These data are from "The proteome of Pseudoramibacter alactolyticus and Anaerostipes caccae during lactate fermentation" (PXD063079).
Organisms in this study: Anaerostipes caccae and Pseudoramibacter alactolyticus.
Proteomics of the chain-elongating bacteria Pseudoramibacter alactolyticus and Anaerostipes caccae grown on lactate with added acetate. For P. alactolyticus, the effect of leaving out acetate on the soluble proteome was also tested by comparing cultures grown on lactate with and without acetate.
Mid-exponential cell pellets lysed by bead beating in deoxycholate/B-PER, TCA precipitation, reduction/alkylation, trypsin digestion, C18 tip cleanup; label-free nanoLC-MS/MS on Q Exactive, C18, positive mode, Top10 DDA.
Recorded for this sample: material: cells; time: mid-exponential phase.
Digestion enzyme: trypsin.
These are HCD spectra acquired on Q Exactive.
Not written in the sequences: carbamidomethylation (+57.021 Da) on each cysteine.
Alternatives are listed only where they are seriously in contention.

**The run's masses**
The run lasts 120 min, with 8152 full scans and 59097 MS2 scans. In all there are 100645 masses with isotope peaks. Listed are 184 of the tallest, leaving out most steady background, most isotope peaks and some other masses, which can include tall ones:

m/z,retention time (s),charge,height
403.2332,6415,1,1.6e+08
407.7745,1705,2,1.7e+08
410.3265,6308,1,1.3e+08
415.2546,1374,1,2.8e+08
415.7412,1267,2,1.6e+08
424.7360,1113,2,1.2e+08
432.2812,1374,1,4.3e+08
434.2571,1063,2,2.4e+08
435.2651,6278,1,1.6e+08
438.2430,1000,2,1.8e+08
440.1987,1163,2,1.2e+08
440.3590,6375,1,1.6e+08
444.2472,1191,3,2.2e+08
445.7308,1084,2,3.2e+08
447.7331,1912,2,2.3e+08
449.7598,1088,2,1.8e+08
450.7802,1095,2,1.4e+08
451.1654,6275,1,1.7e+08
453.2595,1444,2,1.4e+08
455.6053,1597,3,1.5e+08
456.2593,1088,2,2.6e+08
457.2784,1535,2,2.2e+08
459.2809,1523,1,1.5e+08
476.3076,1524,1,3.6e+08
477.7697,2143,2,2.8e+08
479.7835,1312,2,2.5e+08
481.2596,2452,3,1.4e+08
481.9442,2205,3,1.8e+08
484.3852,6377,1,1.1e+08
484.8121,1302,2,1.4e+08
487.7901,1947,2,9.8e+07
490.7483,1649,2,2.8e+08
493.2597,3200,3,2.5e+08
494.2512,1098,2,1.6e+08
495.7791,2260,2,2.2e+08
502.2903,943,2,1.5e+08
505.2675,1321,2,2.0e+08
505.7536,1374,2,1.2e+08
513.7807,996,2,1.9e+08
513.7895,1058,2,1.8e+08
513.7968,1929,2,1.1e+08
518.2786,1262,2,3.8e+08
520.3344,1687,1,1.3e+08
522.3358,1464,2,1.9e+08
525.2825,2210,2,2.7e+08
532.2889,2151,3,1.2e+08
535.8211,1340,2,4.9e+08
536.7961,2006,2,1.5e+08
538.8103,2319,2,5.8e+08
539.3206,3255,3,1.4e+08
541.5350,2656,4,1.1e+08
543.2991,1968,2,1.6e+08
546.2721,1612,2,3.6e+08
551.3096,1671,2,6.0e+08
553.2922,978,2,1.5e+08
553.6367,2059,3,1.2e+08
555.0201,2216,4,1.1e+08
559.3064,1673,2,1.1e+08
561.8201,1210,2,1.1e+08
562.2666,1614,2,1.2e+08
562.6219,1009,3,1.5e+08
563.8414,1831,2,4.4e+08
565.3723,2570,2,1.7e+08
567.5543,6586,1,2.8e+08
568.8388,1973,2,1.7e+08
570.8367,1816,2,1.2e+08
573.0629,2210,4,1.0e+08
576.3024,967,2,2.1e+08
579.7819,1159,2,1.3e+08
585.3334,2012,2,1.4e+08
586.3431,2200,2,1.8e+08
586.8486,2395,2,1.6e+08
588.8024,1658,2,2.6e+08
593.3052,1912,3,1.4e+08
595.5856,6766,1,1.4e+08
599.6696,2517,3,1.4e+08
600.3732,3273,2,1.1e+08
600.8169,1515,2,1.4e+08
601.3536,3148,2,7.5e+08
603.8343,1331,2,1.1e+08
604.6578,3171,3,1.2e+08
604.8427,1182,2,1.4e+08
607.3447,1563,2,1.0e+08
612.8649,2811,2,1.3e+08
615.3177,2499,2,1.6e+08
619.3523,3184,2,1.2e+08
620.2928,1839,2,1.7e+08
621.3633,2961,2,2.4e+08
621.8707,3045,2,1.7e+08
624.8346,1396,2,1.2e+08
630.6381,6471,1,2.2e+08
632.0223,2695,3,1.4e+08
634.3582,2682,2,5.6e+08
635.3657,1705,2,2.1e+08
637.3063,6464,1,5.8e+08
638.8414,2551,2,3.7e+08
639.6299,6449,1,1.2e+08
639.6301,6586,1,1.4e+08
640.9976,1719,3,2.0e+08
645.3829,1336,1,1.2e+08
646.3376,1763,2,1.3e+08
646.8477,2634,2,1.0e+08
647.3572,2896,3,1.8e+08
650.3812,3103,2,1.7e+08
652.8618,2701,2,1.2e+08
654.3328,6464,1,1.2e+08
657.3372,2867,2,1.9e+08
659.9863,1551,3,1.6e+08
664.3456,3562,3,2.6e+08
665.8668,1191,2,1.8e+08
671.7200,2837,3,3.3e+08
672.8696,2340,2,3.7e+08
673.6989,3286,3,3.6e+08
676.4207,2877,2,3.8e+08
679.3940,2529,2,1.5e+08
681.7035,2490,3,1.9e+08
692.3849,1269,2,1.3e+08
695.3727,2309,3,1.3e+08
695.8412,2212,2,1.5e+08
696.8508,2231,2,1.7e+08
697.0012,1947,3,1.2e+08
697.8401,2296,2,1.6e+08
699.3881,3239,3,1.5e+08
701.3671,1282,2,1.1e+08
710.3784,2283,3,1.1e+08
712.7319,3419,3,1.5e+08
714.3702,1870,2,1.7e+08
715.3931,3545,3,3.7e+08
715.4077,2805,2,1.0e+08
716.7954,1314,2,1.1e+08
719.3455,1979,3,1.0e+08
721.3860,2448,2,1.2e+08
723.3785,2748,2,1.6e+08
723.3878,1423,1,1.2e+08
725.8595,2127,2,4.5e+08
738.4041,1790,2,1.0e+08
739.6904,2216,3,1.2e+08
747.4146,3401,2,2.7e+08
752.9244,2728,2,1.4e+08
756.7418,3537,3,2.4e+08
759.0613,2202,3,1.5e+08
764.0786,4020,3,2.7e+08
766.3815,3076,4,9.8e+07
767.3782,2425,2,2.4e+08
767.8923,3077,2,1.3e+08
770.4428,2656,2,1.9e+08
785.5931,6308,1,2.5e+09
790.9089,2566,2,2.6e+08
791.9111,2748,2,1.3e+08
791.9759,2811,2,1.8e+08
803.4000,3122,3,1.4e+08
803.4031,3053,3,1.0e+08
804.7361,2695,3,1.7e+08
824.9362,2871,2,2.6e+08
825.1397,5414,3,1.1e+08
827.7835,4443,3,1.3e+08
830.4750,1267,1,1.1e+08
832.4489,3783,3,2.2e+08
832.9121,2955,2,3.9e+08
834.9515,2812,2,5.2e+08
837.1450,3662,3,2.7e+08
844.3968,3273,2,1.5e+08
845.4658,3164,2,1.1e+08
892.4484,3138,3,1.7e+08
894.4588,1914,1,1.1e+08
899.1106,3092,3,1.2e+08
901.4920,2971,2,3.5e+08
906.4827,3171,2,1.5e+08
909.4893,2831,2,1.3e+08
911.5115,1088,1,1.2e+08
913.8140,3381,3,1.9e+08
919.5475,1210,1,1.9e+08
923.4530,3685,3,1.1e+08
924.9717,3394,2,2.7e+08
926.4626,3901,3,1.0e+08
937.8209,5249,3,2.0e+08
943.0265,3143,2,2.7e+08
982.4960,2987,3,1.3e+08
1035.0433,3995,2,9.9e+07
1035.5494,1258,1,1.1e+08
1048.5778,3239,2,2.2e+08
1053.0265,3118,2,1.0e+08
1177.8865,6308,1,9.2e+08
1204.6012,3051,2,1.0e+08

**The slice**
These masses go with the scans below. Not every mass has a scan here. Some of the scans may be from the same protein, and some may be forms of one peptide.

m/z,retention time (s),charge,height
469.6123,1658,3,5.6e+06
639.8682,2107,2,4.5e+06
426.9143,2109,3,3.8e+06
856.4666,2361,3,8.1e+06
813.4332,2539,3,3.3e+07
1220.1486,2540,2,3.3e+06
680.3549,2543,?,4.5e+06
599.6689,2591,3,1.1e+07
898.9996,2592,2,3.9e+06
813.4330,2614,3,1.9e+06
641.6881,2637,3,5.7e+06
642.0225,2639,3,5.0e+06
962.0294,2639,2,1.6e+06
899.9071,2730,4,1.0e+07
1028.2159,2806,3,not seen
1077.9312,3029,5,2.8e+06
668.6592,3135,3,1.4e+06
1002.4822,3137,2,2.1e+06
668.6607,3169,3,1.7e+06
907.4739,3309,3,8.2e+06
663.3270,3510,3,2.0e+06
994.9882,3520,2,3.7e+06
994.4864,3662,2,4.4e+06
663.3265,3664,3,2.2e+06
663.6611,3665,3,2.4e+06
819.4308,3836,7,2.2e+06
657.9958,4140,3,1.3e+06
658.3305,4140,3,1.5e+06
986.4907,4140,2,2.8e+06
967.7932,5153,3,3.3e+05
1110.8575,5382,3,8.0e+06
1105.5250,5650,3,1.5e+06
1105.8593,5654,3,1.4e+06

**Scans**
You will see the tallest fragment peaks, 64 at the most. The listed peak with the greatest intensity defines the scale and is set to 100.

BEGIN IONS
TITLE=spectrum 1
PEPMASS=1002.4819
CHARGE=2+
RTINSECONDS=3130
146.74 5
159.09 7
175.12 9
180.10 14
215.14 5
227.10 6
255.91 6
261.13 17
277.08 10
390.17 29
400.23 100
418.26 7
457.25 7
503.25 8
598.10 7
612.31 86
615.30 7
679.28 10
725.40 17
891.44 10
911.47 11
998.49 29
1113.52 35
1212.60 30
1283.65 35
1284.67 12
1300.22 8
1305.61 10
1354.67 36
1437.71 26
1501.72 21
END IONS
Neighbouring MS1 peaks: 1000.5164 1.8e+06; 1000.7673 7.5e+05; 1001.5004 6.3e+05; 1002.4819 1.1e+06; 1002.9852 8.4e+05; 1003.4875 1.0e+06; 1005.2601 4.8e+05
Assignments: 175.12 -> y1 +R | 400.23 -> y3 +PQ | 612.31 -> y5 +PD | 725.40 -> y6 +I | 911.47 -> y7 +W | 998.49 -> y8 +S | 1113.52 -> y9 +D | 1212.60 -> y10 +V | 1283.65 -> y11 +A | 1354.67 -> y12 +A | 1501.72 -> y13 +M(+15.99) | 261.13 -> b2 +IM(+15.99) | 390.17 -> b3 +E | 503.25 -> b4 +L | 891.44 -> b8 | 1437.71 -> y13-CH4SO | 277.08 -> int M(+15.99)E | 159.09 -> W immonium
Call: IM(+15.99)ELM(+15.99)AAVDSWIPDPQR
Confidence: 0.99

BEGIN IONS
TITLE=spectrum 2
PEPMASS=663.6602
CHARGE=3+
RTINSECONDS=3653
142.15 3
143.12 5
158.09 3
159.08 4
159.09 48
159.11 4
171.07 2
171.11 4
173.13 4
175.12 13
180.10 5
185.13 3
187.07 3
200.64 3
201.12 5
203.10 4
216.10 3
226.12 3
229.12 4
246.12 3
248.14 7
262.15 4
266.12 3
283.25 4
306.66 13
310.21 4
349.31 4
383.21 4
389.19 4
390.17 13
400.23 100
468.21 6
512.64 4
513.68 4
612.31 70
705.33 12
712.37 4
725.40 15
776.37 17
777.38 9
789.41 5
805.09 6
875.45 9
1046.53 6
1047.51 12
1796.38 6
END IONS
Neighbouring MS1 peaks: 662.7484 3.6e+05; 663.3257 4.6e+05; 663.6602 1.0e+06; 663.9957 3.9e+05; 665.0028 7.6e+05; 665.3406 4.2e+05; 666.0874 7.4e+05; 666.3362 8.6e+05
Assignments: 175.12 -> y1 +R | 400.23 -> y3 +PQ | 612.31 -> y5 +PD | 306.66 -> y5^2+ | 725.40 -> y6 +I | 390.17 -> b3 +IM(+15.99)E | 705.33 -> b6 +LMA | 776.37 -> b7 +A | 875.45 -> b8 +V | 158.09 -> y1-NH3 | 383.21 -> y3-NH3 | 712.37 -> b7-CH4SO | 143.12 -> int AV-CO | 171.11 -> int AV | 226.12 -> int PQ | 159.09 -> W immonium
Call: IM(+15.99)ELMAAVDSWIPDPQR picked at isotope +1
Confidence: 0.95

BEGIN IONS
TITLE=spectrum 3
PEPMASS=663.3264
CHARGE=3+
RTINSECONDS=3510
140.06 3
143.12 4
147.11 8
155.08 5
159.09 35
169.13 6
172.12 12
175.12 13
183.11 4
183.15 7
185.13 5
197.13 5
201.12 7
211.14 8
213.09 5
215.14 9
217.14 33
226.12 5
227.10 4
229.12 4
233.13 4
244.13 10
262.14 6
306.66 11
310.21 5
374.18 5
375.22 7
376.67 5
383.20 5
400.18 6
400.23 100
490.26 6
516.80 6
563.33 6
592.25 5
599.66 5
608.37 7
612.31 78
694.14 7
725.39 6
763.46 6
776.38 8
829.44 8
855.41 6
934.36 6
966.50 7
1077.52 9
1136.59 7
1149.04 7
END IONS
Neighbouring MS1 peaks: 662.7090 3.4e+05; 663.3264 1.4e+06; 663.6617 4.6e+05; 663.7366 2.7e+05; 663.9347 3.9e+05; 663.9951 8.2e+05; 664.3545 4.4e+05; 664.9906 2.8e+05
Against scan 1, this peptide measures about 15.99 Da lighter. The peaks in common include scan 1's y1, y3, y5 and y6. Shifted by that mass: scan 1's b3 to 374.18.
Assignments: 175.12 -> y1 +R | 400.23 -> y3 +PQ | 612.31 -> y5 +PD | 306.66 -> y5^2+ | 725.39 -> y6 +I | 374.18 -> b3 +IME | 776.38 -> b7 | 383.20 -> y3-NH3 | 217.14 -> a2 | 183.15 -> int IP-CO | 211.14 -> int IP | 213.09 -> int PD | 226.12 -> int PQ | 159.09 -> W immonium
Call: IMELM(+15.99)AAVDSWIPDPQR
Confidence: 0.80
Runners-up: IM(+15.99)ELMAAVDSWIPDPQR, probability 0.10
These differ only in where the modification sits.

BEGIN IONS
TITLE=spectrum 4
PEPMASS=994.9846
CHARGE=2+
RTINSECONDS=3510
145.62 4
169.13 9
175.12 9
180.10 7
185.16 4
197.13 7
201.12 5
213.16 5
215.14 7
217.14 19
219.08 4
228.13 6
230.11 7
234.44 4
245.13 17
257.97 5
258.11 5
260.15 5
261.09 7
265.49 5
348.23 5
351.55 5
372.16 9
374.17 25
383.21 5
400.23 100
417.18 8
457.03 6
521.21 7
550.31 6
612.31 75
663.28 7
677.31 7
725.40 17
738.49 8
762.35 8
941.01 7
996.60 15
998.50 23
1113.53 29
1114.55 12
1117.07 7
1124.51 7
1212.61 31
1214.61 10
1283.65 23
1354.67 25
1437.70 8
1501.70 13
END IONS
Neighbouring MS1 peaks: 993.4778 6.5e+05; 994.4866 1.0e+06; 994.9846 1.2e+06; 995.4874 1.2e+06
Assignments: 175.12 -> y1 +R | 400.23 -> y3 +PQ | 612.31 -> y5 +PD | 725.40 -> y6 +I | 998.50 -> y8 +SW | 1113.53 -> y9 +D | 1212.61 -> y10 +V | 1283.65 -> y11 +A | 1354.67 -> y12 +A | 1501.70 -> y13 +M(+15.99) | 245.13 -> b2 +IM | 374.17 -> b3 +E | 217.14 -> a2 | 219.08 -> int M(+15.99)A | 261.09 -> int ME | 521.21 -> int MELM(+15.99)
Call: IMELM(+15.99)AAVDSWIPDPQR picked at isotope +1
Confidence: 0.99

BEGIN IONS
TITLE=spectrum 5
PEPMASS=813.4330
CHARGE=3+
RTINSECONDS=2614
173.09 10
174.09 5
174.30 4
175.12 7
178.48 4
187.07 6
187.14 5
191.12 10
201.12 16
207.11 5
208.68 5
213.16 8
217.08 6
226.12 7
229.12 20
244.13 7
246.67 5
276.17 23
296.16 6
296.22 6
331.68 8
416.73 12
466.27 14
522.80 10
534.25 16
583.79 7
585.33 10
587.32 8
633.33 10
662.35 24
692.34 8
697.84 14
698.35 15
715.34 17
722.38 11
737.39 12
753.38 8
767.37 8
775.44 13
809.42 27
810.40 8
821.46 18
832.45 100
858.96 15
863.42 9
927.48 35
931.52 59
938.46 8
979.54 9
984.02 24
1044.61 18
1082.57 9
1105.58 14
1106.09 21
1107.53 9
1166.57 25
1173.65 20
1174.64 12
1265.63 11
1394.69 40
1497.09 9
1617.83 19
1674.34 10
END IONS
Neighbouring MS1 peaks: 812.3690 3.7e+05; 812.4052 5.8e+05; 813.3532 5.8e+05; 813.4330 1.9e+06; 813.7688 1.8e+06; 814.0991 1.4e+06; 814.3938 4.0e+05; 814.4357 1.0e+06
Assignments: 175.12 -> y1 +R | 276.17 -> y2 +T | 534.25 -> y4 +EE | 662.35 -> y5 +K | 331.68 -> y5^2+ | 775.44 -> y6 +I | 832.45 -> y7 +G | 416.73 -> y7^2+ | 931.52 -> y8 +V | 466.27 -> y8^2+ | 1044.61 -> y9 +I | 522.80 -> y9^2+ | 1173.65 -> y10 +E | 587.32 -> y10^2+ | 1617.83 -> y14 | 809.42 -> y14^2+ | 858.96 -> y15^2+ +V | 927.48 -> y16^2+ +H | 984.02 -> y17^2+ +L | 1105.58 -> y20^2+ +SGV | 737.39 -> y20^3+ | 229.12 -> b2 +VE | 585.33 -> b6 | 722.38 -> b7 +H | 821.46 -> b8 +V | 1166.57 -> b11 +SEE | 583.79 -> b11^2+ | 1265.63 -> b12 +V | 633.33 -> b12^2+ | 1394.69 -> b13 +E | 697.84 -> b13^2+ | 201.12 -> a2 | 213.16 -> int VL | 217.08 -> int ES | 226.12 -> int SGV-H2O | 244.13 -> int SGV | 698.35 -> b13^2+ isotope | 1106.09 -> y20^2+ isotope
Call: VESGVLHVSEEVEIVGIKEETR
Confidence: 0.99

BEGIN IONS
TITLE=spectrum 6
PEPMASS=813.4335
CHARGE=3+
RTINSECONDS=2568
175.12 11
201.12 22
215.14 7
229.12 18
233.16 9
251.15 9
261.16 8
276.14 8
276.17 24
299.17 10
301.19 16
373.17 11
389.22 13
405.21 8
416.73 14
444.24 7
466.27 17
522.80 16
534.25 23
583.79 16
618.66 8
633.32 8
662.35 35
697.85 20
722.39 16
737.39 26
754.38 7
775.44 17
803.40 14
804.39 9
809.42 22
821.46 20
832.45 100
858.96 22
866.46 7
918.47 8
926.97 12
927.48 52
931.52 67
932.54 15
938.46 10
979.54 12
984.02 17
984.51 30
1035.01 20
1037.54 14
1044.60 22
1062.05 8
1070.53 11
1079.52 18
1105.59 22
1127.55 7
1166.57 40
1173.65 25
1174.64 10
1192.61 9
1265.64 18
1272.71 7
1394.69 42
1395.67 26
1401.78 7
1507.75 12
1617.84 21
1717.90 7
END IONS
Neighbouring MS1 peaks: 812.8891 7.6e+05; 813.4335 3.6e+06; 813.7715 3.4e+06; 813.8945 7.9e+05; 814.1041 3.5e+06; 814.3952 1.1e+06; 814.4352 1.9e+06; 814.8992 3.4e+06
Same precursor as scan 5. The peaks in common include that scan's y10, y14, y14^2+, y15^2+, y16^2+, y17^2+, y20^2+ and y20^3+.
Assignments: 175.12 -> y1 +R | 276.17 -> y2 +T | 405.21 -> y3 +E | 534.25 -> y4 +E | 662.35 -> y5 +K | 775.44 -> y6 +I | 832.45 -> y7 +G | 416.73 -> y7^2+ | 931.52 -> y8 +V | 466.27 -> y8^2+ | 1044.60 -> y9 +I | 522.80 -> y9^2+ | 1173.65 -> y10 +E | 1272.71 -> y11 +V | 1401.78 -> y12 +E | 1617.84 -> y14 +SE | 809.42 -> y14^2+ | 858.96 -> y15^2+ +V | 927.48 -> y16^2+ +H | 984.02 -> y17^2+ +L | 1105.59 -> y20^2+ +SGV | 737.39 -> y20^3+ | 229.12 -> b2 +VE | 373.17 -> b4 +SG | 722.39 -> b7 +VLH | 821.46 -> b8 +V | 1037.54 -> b10 +SE | 1166.57 -> b11 +E | 583.79 -> b11^2+ | 1265.64 -> b12 +V | 633.32 -> b12^2+ | 1394.69 -> b13 +E | 697.85 -> b13^2+ | 1507.75 -> b14 +I | 754.38 -> b14^2+ | 918.47 -> y16-H2O^2+ | 201.12 -> a2 | 251.15 -> int LH
Call: VESGVLHVSEEVEIVGIKEETR
Confidence: 0.99

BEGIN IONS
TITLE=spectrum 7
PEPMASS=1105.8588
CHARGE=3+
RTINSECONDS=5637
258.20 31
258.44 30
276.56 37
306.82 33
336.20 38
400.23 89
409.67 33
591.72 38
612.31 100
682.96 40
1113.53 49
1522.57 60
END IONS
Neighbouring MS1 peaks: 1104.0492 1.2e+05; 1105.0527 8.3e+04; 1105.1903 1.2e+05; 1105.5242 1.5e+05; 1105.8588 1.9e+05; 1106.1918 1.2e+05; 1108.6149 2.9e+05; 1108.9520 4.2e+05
Assignments: 400.23 -> y3 +PQR | 612.31 -> y5 +PD | 1113.53 -> y9
Call: ALEDPNSEWGDKIMELMAAVDSWIPDPQR picked at isotope +2
Confidence: 0.55

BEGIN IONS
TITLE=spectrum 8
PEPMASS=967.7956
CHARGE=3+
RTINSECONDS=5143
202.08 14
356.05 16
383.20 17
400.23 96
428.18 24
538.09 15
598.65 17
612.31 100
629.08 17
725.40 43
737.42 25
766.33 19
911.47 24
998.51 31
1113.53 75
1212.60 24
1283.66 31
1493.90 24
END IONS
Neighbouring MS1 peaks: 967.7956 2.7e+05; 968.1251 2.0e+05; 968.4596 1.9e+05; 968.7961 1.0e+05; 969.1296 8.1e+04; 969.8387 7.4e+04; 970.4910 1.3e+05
Assignments: 400.23 -> y3 +PQR | 612.31 -> y5 +PD | 725.40 -> y6 +I | 911.47 -> y7 +W | 998.51 -> y8 +S | 1113.53 -> y9 +D | 1212.60 -> y10 +V | 1283.66 -> y11 +A | 428.18 -> b4 | 383.20 -> y3-NH3 | 202.08 -> int NS
Call: PNSEWGDKIM(+15.99)ELMAAVDSWIPDPQR
Confidence: 0.40
Runners-up: PNSEWGDKIMELM(+15.99)AAVDSWIPDPQR, probability 0.35; PNSEW(+15.99)GDKIMELMAAVDSWIPDPQR, probability 0.10
These differ only in where the modification sits.

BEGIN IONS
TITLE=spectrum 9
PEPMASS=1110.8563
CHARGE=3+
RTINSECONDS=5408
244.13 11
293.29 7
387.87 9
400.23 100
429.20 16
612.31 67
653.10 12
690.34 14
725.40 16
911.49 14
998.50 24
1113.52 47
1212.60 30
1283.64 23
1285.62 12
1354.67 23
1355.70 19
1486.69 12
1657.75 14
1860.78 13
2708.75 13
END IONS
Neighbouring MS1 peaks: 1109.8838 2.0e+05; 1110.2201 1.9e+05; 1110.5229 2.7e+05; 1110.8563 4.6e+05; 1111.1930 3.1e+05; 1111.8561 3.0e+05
Assignments: 400.23 -> y3 +PQR | 612.31 -> y5 +PD | 725.40 -> y6 +I | 998.50 -> y8 +SW | 1113.52 -> y9 +D | 1212.60 -> y10 +V | 1283.64 -> y11 +A | 1354.67 -> y12 +A | 429.20 -> b4 | 244.13 -> int DK
Call: ALEDPNSEWGDKIM(+15.99)ELMAAVDSWIPDPQR picked at isotope +1
Confidence: 0.40
Runners-up: ALEDPNSEWGDKIMELM(+15.99)AAVDSWIPDPQR picked at isotope +1, probability 0.35; ALEDPNSEW(+15.99)GDKIMELMAAVDSWIPDPQR picked at isotope +1, probability 0.10
These differ only in where the modification sits.

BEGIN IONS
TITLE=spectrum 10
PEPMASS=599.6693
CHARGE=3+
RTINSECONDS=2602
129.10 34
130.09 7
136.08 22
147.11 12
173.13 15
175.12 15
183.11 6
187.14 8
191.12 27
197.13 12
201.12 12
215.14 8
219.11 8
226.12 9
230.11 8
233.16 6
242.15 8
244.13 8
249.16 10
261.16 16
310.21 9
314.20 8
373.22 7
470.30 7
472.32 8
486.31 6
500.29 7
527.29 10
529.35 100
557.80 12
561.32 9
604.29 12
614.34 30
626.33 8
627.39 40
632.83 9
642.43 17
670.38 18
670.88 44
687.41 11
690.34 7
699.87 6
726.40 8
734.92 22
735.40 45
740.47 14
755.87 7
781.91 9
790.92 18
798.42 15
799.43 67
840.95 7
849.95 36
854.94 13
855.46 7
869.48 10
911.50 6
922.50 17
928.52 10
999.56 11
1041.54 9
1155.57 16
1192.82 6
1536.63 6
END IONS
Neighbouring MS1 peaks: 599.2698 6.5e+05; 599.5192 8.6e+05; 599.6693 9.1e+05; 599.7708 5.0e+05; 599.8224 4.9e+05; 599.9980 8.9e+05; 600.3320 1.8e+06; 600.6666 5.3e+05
Assignments: 175.12 -> y1 +R | 472.32 -> y4 +ALL | 529.35 -> y5 +G | 642.43 -> y6 +I | 928.52 -> y9 +GDN | 999.56 -> y10 +A | 500.29 -> y10^2+ | 470.30 -> b4 | 670.38 -> b6 +EA | 869.48 -> b8 +QA | 1041.54 -> b10 +GD | 1155.57 -> b11 +N | 911.50 -> y9-NH3 | 690.34 -> b14-NH3^2+ | 242.15 -> int IGA
Call: KLLDEAQAGDNIGALLR
Confidence: 0.99

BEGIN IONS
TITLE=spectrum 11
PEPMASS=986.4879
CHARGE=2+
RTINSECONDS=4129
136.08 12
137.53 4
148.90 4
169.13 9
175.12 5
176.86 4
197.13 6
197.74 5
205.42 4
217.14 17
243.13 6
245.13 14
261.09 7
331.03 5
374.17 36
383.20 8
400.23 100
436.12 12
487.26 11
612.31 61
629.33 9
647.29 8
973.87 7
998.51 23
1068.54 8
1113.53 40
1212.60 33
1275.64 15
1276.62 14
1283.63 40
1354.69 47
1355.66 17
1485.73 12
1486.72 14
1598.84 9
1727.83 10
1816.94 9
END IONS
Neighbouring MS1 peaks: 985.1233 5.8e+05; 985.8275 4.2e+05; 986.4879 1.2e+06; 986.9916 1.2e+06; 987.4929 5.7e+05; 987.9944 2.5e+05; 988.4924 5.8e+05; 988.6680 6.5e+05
Compared with scan 1, the neutral mass is about 31.99 Da lighter. Shared peaks include that scan's y1, y3, y5, y8, y9, y10, y11 and y12.
Assignments: 175.12 -> y1 +R | 400.23 -> y3 +PQ | 612.31 -> y5 +PD | 998.51 -> y8 +SWI | 1113.53 -> y9 +D | 1212.60 -> y10 +V | 1283.63 -> y11 +A | 1354.69 -> y12 +A | 1485.73 -> y13 +M | 1727.83 -> y15 +EL | 245.13 -> b2 +IM | 374.17 -> b3 +E | 487.26 -> b4 +L | 383.20 -> y3-NH3 | 217.14 -> a2 | 243.13 -> int EL | 261.09 -> int ME
Call: IMELMAAVDSWIPDPQR
Confidence: 0.99

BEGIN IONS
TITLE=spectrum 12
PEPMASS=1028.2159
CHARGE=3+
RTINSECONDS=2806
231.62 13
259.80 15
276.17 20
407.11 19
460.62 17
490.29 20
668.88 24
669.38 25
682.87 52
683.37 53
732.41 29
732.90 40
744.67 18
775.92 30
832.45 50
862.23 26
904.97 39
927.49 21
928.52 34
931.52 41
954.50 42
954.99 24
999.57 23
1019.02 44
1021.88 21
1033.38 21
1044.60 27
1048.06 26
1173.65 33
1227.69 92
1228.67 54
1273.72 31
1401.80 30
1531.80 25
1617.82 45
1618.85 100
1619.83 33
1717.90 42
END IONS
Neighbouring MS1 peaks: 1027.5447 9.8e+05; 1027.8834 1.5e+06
Assignments: 276.17 -> y2 +TR | 832.45 -> y7 | 931.52 -> y8 +V | 1044.60 -> y9 +I | 1173.65 -> y10 +E | 1617.82 -> y14 | 927.49 -> y16^2+ +HV | 1227.69 -> b13 | 682.87 -> b14^2+ +H | 732.41 -> b15^2+ +V | 775.92 -> b16^2+ +S | 904.97 -> b18^2+ +EE | 954.50 -> b19^2+ +V | 1019.02 -> b20^2+ +E | 1021.88 -> precursor-NH3^3+ | 683.37 -> b14^2+ isotope | 732.90 -> b15^2+ isotope
Call: GTVATGRVESGVLHVSEEVEIVGIKEETR picked at isotope +2
Confidence: 0.90

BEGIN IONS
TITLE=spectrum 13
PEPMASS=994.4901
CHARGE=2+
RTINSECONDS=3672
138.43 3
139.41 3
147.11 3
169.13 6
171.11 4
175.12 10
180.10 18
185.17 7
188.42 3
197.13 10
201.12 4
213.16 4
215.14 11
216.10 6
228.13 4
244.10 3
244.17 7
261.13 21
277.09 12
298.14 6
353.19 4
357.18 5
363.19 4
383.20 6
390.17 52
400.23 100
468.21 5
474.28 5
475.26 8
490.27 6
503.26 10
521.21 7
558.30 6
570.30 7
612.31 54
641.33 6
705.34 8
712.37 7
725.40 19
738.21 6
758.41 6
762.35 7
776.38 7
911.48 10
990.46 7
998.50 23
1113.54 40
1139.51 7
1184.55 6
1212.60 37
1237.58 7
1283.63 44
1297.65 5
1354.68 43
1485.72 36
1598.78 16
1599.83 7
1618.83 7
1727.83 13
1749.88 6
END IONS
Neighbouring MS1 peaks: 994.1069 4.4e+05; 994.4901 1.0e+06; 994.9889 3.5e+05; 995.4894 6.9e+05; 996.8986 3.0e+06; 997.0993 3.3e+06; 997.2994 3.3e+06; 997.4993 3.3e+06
Compared with scan 1, the neutral mass is about 15.98 Da lighter. Recurring here: scan 1's y5, y6, y7, y8, y9, y10, y11 and y12. Moved by the same mass: scan 1's y13 to 1485.72.
Assignments: 175.12 -> y1 +R | 400.23 -> y3 +PQ | 612.31 -> y5 +PD | 725.40 -> y6 +I | 911.48 -> y7 +W | 998.50 -> y8 +S | 1113.54 -> y9 +D | 1212.60 -> y10 +V | 1283.63 -> y11 +A | 1354.68 -> y12 +A | 1485.72 -> y13 +M | 1598.78 -> y14 +L | 1727.83 -> y15 +E | 261.13 -> b2 +IM(+15.99) | 390.17 -> b3 +E | 503.26 -> b4 +L | 705.34 -> b6 +MA | 776.38 -> b7 +A | 990.46 -> b9 +VD | 383.20 -> y3-NH3 | 197.13 -> b2-CH4SO | 641.33 -> b6-CH4SO | 712.37 -> b7-CH4SO | 475.26 -> a4 | 171.11 -> int AV | 277.09 -> int M(+15.99)E | 357.18 -> int AAVD | 521.21 -> int M(+15.99)ELM
Call: IM(+15.99)ELMAAVDSWIPDPQR
Confidence: 0.99

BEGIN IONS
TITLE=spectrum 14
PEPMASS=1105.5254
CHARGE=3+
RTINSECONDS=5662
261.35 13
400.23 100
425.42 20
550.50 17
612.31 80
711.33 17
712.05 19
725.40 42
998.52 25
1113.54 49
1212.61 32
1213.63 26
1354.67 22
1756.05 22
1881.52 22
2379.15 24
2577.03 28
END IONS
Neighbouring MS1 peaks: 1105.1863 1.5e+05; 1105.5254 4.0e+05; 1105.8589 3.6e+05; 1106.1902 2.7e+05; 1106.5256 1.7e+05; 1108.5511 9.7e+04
Assignments: 400.23 -> y3 +PQR | 612.31 -> y5 +PD | 725.40 -> y6 +I | 998.52 -> y8 +SW | 1113.54 -> y9 +D | 1212.61 -> y10 +V | 1354.67 -> y12 +AA
Call: ALEDPNSEWGDKIMELMAAVDSWIPDPQR picked at isotope +1
Confidence: 0.85

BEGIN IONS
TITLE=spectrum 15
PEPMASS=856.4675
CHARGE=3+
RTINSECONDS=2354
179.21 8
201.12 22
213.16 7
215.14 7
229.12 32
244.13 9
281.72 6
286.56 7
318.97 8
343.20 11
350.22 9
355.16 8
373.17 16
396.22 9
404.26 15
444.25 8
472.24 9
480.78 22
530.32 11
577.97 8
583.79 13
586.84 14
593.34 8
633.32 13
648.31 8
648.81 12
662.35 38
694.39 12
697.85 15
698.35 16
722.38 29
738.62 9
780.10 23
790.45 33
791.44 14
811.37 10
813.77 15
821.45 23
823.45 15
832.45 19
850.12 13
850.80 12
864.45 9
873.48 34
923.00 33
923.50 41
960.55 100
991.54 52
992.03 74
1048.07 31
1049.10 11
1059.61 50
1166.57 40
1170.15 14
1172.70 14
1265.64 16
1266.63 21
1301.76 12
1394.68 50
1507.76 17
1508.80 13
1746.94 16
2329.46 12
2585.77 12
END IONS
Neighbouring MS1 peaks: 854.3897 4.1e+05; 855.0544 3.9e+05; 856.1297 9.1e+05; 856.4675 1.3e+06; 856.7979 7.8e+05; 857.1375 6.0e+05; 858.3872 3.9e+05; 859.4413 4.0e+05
Assignments: 404.26 -> y3 +TRK | 662.35 -> y5 +EE | 790.45 -> y6 +K | 960.55 -> y8 +GI | 480.78 -> y8^2+ | 1059.61 -> y9 +V | 530.32 -> y9^2+ | 1172.70 -> y10 +I | 586.84 -> y10^2+ | 1301.76 -> y11 +E | 873.48 -> y15^2+ | 923.00 -> y16^2+ +V | 991.54 -> y17^2+ +H | 1048.07 -> y18^2+ +L | 780.10 -> y21^3+ +SGV | 229.12 -> b2 +VE | 373.17 -> b4 +SG | 472.24 -> b5 +V | 722.38 -> b7 +LH | 821.45 -> b8 +V | 1166.57 -> b11 +SEE | 583.79 -> b11^2+ | 1265.64 -> b12 +V | 633.32 -> b12^2+ | 1394.68 -> b13 +E | 697.85 -> b13^2+ | 1507.76 -> b14 +I | 864.45 -> y15-H2O^2+ | 355.16 -> b4-H2O | 201.12 -> a2 | 444.25 -> a5 | 694.39 -> a7 | 850.12 -> precursor-H2O^3+ | 213.16 -> int VL | 244.13 -> int SGV | 350.22 -> int VLH | 698.35 -> b13^2+ isotope | 923.50 -> y16^2+ isotope
Call: VESGVLHVSEEVEIVGIKEETRK picked at isotope +1
Confidence: 0.99

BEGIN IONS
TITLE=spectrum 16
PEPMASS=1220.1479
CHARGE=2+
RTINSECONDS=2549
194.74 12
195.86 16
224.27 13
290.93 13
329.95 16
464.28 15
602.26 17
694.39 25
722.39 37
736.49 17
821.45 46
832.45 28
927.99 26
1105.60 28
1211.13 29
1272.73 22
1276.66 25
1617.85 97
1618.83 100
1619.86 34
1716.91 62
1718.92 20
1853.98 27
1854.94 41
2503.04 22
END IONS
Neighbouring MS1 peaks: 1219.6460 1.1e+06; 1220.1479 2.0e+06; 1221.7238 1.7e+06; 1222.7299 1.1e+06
Assignments: 832.45 -> y7 | 1272.73 -> y11 | 1617.85 -> y14 +SEE | 1716.91 -> y15 +V | 1853.98 -> y16 +H | 1105.60 -> y20^2+ | 722.39 -> b7 | 821.45 -> b8 +V | 694.39 -> a7 | 1211.13 -> precursor-NH3^2+
Call: VESGVLHVSEEVEIVGIKEETR picked at isotope +1
Confidence: 0.90

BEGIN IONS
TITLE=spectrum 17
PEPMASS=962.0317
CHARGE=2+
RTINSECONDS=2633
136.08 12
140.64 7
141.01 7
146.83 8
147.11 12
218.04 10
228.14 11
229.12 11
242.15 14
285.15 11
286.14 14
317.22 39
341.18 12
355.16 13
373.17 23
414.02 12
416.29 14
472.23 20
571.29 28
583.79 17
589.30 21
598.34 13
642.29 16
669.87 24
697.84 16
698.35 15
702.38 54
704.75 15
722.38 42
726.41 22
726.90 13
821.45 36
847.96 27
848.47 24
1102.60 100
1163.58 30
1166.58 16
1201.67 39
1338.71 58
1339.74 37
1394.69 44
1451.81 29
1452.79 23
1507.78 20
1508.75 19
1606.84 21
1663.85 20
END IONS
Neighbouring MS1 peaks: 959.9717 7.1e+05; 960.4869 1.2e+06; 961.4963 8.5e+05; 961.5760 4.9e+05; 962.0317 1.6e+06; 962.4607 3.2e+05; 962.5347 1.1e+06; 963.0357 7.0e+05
Against scan 5, this peptide measures about 515.23 Da lighter. The peaks in common include scan 5's b2, b7, b8, b11, b11^2+, b13 and b13^2+. Shifted by that mass, divided by the ion's charge: scan 5's y7 to 317.22 (y3 here), y8 to 416.29 (y4 here), y14 to 1102.60 (y10 here), y16^2+ to 669.87 (y12^2+ here), y17^2+ to 726.41 (y13^2+ here).
Assignments: 147.11 -> y1 +K | 317.22 -> y3 +GI | 416.29 -> y4 +V | 1102.60 -> y10 | 1201.67 -> y11 +V | 1338.71 -> y12 +H | 669.87 -> y12^2+ | 1451.81 -> y13 +L | 726.41 -> y13^2+ | 847.96 -> y16^2+ +SGV | 229.12 -> b2 +VE | 373.17 -> b4 +SG | 722.38 -> b7 +VLH | 821.45 -> b8 +V | 1166.58 -> b11 +SEE | 583.79 -> b11^2+ | 1394.69 -> b13 +VE | 697.84 -> b13^2+ | 1507.78 -> b14 +I | 1606.84 -> b15 +V | 1663.85 -> b16 +G | 355.16 -> b4-H2O
Call: VESGVLHVSEEVEIVGIK
Confidence: 0.98

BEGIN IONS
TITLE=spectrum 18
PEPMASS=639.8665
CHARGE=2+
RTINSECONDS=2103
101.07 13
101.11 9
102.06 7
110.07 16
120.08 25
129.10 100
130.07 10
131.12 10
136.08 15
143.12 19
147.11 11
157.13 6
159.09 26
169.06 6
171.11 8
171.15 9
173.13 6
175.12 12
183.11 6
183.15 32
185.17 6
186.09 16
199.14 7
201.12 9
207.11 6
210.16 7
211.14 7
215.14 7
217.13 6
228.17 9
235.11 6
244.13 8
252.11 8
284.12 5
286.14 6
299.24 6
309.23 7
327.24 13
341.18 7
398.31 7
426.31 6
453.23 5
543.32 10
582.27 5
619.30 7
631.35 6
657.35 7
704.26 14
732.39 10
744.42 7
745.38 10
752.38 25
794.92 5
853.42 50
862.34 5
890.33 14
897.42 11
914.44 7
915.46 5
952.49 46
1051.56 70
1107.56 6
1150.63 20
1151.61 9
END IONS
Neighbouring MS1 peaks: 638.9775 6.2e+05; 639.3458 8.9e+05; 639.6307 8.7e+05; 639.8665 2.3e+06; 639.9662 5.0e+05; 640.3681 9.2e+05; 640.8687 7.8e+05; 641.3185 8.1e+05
Assignments: 175.12 -> y1 +R | 453.23 -> y3 +MF | 582.27 -> y4 +E | 752.38 -> y6 +GI | 853.42 -> y7 +T | 952.49 -> y8 +V | 1051.56 -> y9 +V | 1150.63 -> y10 +V | 228.17 -> b2 +KV | 327.24 -> b3 +V | 426.31 -> b4 +V | 210.16 -> b2-H2O | 211.14 -> b2-NH3 | 309.23 -> b3-H2O | 101.11 -> a1 | 299.24 -> a3 | 398.31 -> a4 | 631.35 -> precursor-NH3^2+ | 102.06 -> E immonium | 120.08 -> F immonium
Call: KVVVTGIEMFR
Confidence: 0.99

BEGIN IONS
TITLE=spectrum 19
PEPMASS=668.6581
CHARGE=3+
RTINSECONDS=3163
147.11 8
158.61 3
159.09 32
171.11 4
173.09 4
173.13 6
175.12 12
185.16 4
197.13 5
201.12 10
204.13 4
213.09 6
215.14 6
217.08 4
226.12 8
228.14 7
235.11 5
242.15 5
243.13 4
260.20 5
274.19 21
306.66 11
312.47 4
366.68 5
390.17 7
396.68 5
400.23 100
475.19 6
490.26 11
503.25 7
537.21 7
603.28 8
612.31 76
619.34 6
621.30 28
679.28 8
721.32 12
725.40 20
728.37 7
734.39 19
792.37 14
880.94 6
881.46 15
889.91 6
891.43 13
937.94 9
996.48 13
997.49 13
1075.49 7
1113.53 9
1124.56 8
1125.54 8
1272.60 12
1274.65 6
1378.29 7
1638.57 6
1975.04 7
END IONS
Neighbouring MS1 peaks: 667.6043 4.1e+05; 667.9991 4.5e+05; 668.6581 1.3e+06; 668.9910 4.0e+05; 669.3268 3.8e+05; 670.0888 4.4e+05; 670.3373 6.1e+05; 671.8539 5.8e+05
Same neutral mass as scan 1, in a different charge state. Recurring here: that scan's b3, b4, b8, y1, y3, y5, y6 and y9.
Assignments: 175.12 -> y1 +R | 400.23 -> y3 +PQ | 612.31 -> y5 +PD | 306.66 -> y5^2+ | 725.40 -> y6 +I | 1113.53 -> y9 +DSW | 390.17 -> b3 +IM(+15.99)E | 503.25 -> b4 +L | 721.32 -> b6 +M(+15.99)A | 792.37 -> b7 +A | 891.43 -> b8 +V | 197.13 -> b2-CH4SO | 728.37 -> b7-CH4SO | 1075.49 -> b10-H2O | 171.11 -> int AV | 213.09 -> int PD | 215.14 -> int EL-CO | 226.12 -> int PQ | 242.15 -> int AAV | 243.13 -> int EL | 159.09 -> W immonium
Call: IM(+15.99)ELM(+15.99)AAVDSWIPDPQR
Confidence: 0.99

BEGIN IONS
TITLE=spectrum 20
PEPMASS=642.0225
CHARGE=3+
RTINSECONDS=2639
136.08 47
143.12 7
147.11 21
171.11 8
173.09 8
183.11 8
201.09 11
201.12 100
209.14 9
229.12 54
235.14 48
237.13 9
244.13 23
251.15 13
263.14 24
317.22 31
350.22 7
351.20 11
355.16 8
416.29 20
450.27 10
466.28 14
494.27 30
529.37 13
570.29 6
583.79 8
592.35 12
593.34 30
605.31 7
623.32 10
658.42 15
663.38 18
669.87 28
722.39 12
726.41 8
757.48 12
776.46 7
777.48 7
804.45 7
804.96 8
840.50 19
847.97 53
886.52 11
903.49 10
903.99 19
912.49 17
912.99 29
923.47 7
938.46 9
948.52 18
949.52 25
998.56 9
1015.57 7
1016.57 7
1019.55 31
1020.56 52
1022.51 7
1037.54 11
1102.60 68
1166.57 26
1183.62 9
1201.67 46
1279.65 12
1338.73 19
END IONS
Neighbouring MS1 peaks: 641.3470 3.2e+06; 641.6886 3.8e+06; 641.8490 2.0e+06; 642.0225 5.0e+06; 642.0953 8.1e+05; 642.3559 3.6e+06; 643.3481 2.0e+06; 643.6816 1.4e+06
Assignments: 147.11 -> y1 +K | 317.22 -> y3 +GI | 416.29 -> y4 +V | 529.37 -> y5 +I | 658.42 -> y6 +E | 757.48 -> y7 +V | 886.52 -> y8 +E | 1015.57 -> y9 +E | 1102.60 -> y10 +S | 1201.67 -> y11 +V | 1338.73 -> y12 +H | 669.87 -> y12^2+ | 726.41 -> y13^2+ +L | 804.45 -> y15^2+ +GV | 847.97 -> y16^2+ +S | 912.49 -> y17^2+ +E | 229.12 -> b2 +VE | 722.39 -> b7 | 1037.54 -> b10 +VSE | 1166.57 -> b11 +E | 583.79 -> b11^2+ | 903.49 -> y17-H2O^2+ | 903.99 -> y17-NH3^2+ | 355.16 -> b4-H2O | 201.12 -> a2 | 143.12 -> int GI-CO | 171.11 -> int GI | 209.14 -> int HV-CO | 237.13 -> int HV | 244.13 -> int SGV | 251.15 -> int LH | 350.22 -> int VLH | 804.96 -> y15^2+ isotope | 912.99 -> y17^2+ isotope | 1016.57 -> y9 isotope
Call: VESGVLHVSEEVEIVGIK picked at isotope +1
Confidence: 0.99

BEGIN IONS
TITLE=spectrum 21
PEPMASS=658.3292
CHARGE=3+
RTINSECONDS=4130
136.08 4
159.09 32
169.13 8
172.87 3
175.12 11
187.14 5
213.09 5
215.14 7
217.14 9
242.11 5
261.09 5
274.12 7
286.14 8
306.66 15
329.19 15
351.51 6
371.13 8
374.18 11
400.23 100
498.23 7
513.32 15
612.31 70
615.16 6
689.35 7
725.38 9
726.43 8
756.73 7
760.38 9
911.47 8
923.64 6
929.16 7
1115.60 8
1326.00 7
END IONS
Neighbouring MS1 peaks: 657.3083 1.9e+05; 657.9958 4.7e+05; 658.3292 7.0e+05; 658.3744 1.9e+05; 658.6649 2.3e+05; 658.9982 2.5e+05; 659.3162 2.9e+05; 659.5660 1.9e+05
Assignments: 175.12 -> y1 +R | 400.23 -> y3 +PQ | 612.31 -> y5 +PD | 306.66 -> y5^2+ | 725.38 -> y6 +I | 911.47 -> y7 +W | 374.18 -> b3 +IME | 689.35 -> b6 +LMA | 760.38 -> b7 +A | 498.23 -> y4-NH3 | 217.14 -> a2 | 213.09 -> int PD | 261.09 -> int ME | 274.12 -> int SW | 286.14 -> int AVD | 159.09 -> W immonium
Call: IMELMAAVDSWIPDPQR picked at isotope +1
Confidence: 0.99

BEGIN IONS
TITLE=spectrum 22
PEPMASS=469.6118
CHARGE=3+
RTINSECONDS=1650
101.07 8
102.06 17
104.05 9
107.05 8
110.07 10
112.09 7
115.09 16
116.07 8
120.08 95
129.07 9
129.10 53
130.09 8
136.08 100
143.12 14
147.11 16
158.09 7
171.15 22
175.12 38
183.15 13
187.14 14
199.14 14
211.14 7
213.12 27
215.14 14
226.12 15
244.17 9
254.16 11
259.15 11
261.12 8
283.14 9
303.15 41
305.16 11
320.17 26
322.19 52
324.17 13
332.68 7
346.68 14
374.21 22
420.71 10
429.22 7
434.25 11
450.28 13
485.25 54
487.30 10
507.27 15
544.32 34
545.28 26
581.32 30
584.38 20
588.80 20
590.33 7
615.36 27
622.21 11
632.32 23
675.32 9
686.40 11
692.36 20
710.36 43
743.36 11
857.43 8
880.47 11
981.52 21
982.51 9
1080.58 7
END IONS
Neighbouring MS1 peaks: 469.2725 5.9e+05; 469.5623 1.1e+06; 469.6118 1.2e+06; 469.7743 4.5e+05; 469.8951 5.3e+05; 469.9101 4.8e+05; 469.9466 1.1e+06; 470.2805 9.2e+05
Relative to scan 18, the neutral mass is about 128.10 Da heavier. Shifted by that mass: scan 18's y3 to 581.32 (y4 here), y4 to 710.36 (y5 here), y6 to 880.47 (y7 here), y7 to 981.52 (y8 here), y8 to 1080.58 (y9 here).
Assignments: 147.11 -> y1 +K | 450.28 -> y3 +FR | 581.32 -> y4 +M | 710.36 -> y5 +E | 880.47 -> y7 +GI | 981.52 -> y8 +T | 1080.58 -> y9 +V | 590.33 -> y10^2+ +V | 584.38 -> b6 | 129.10 -> y1-H2O | 130.09 -> y1-NH3 | 692.36 -> y5-H2O | 346.68 -> y5-H2O^2+ | 211.14 -> b2-NH3 | 102.06 -> E immonium | 104.05 -> M immonium | 112.09 -> R-NH3 immonium | 120.08 -> F immonium
Call: KVVVTGIEMFRK
Confidence: 0.99
Likely co-fragmented peptide: AWM(+15.99)GCVAAGIAQR [z=3] - 175.12 -> y1 | 374.21 -> y3 | 487.30 -> y4 | 544.32 -> y5 | 615.36 -> y6 | 622.21 -> b5 | 686.40 -> y7

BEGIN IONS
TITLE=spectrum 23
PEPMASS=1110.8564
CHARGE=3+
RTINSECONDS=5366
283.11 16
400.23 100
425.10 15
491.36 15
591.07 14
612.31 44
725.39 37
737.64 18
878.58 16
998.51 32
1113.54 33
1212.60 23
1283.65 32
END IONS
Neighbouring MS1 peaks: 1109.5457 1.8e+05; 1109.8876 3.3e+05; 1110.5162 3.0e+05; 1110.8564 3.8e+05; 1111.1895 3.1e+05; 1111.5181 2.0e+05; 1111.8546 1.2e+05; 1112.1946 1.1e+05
Assignments: 400.23 -> y3 +PQR | 612.31 -> y5 +PD | 725.39 -> y6 +I | 998.51 -> y8 +SW | 1113.54 -> y9 +D | 1212.60 -> y10 +V | 1283.65 -> y11 +A
Call: ALEDPNSEWGDKIMELM(+15.99)AAVDSWIPDPQR picked at isotope +1
Confidence: 0.40
Runners-up: ALEDPNSEWGDKIM(+15.99)ELMAAVDSWIPDPQR picked at isotope +1, probability 0.35; ALEDPNSEW(+15.99)GDKIMELMAAVDSWIPDPQR picked at isotope +1, probability 0.10
These differ only in where the modification sits.

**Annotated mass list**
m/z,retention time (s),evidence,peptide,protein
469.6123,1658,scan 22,KVVVTGIEMFRK,tuf
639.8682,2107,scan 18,KVVVTGIEMFR,tuf
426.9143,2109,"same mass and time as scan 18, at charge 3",KVVVTGIEMFR,tuf
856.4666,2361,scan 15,VESGVLHVSEEVEIVGIKEETRK picked at isotope +1,tuf
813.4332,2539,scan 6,VESGVLHVSEEVEIVGIKEETR,tuf
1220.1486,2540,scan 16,VESGVLHVSEEVEIVGIKEETR picked at isotope +1,tuf
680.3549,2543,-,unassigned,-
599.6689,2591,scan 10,KLLDEAQAGDNIGALLR,tuf
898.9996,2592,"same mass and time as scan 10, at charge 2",KLLDEAQAGDNIGALLR,tuf
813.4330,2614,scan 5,VESGVLHVSEEVEIVGIKEETR,tuf
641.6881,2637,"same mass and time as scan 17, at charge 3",VESGVLHVSEEVEIVGIK,tuf
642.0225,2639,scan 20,VESGVLHVSEEVEIVGIK picked at isotope +1,tuf
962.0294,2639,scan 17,VESGVLHVSEEVEIVGIK,tuf
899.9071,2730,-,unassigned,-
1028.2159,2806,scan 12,GTVATGRVESGVLHVSEEVEIVGIKEETR picked at isotope +2,tuf
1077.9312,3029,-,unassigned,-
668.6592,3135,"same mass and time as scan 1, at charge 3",IM(+15.99)ELM(+15.99)AAVDSWIPDPQR,tuf
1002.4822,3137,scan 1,IM(+15.99)ELM(+15.99)AAVDSWIPDPQR,tuf
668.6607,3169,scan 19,IM(+15.99)ELM(+15.99)AAVDSWIPDPQR,tuf
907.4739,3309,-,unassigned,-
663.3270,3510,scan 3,IMELM(+15.99)AAVDSWIPDPQR (site uncertain),tuf
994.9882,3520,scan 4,IMELM(+15.99)AAVDSWIPDPQR picked at isotope +1,tuf
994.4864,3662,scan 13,IM(+15.99)ELMAAVDSWIPDPQR,tuf
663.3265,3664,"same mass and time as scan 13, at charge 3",IM(+15.99)ELMAAVDSWIPDPQR,tuf
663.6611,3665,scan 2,IM(+15.99)ELMAAVDSWIPDPQR picked at isotope +1,tuf
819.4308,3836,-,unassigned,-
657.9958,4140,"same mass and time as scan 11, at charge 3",IMELMAAVDSWIPDPQR,tuf
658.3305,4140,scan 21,IMELMAAVDSWIPDPQR picked at isotope +1,tuf
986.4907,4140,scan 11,IMELMAAVDSWIPDPQR,tuf
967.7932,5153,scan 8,PNSEWGDKIM(+15.99)ELMAAVDSWIPDPQR (site uncertain),tuf
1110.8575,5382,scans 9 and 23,ALEDPNSEWGDKIMELM(+15.99)AAVDSWIPDPQR picked at isotope +1 (site uncertain),tuf
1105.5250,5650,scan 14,ALEDPNSEWGDKIMELMAAVDSWIPDPQR picked at isotope +1,tuf
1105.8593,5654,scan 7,ALEDPNSEWGDKIMELMAAVDSWIPDPQR picked at isotope +2 (uncertain),"tuf, if the peptide is right"

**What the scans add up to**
- Scans 1, 2, 3, 4, 5, 6, 8, 9, 10, 11, 12, 13, 14, 15, 16, 17, 18, 19, 20, 21, 22 and 23: 10 peptides of Elongation factor Tu (tuf, B0MHF0, Anaerostipes caccae). These scans cover residues 179-207 and 227-283 of its 397 residues. Scan 7 may belong here too.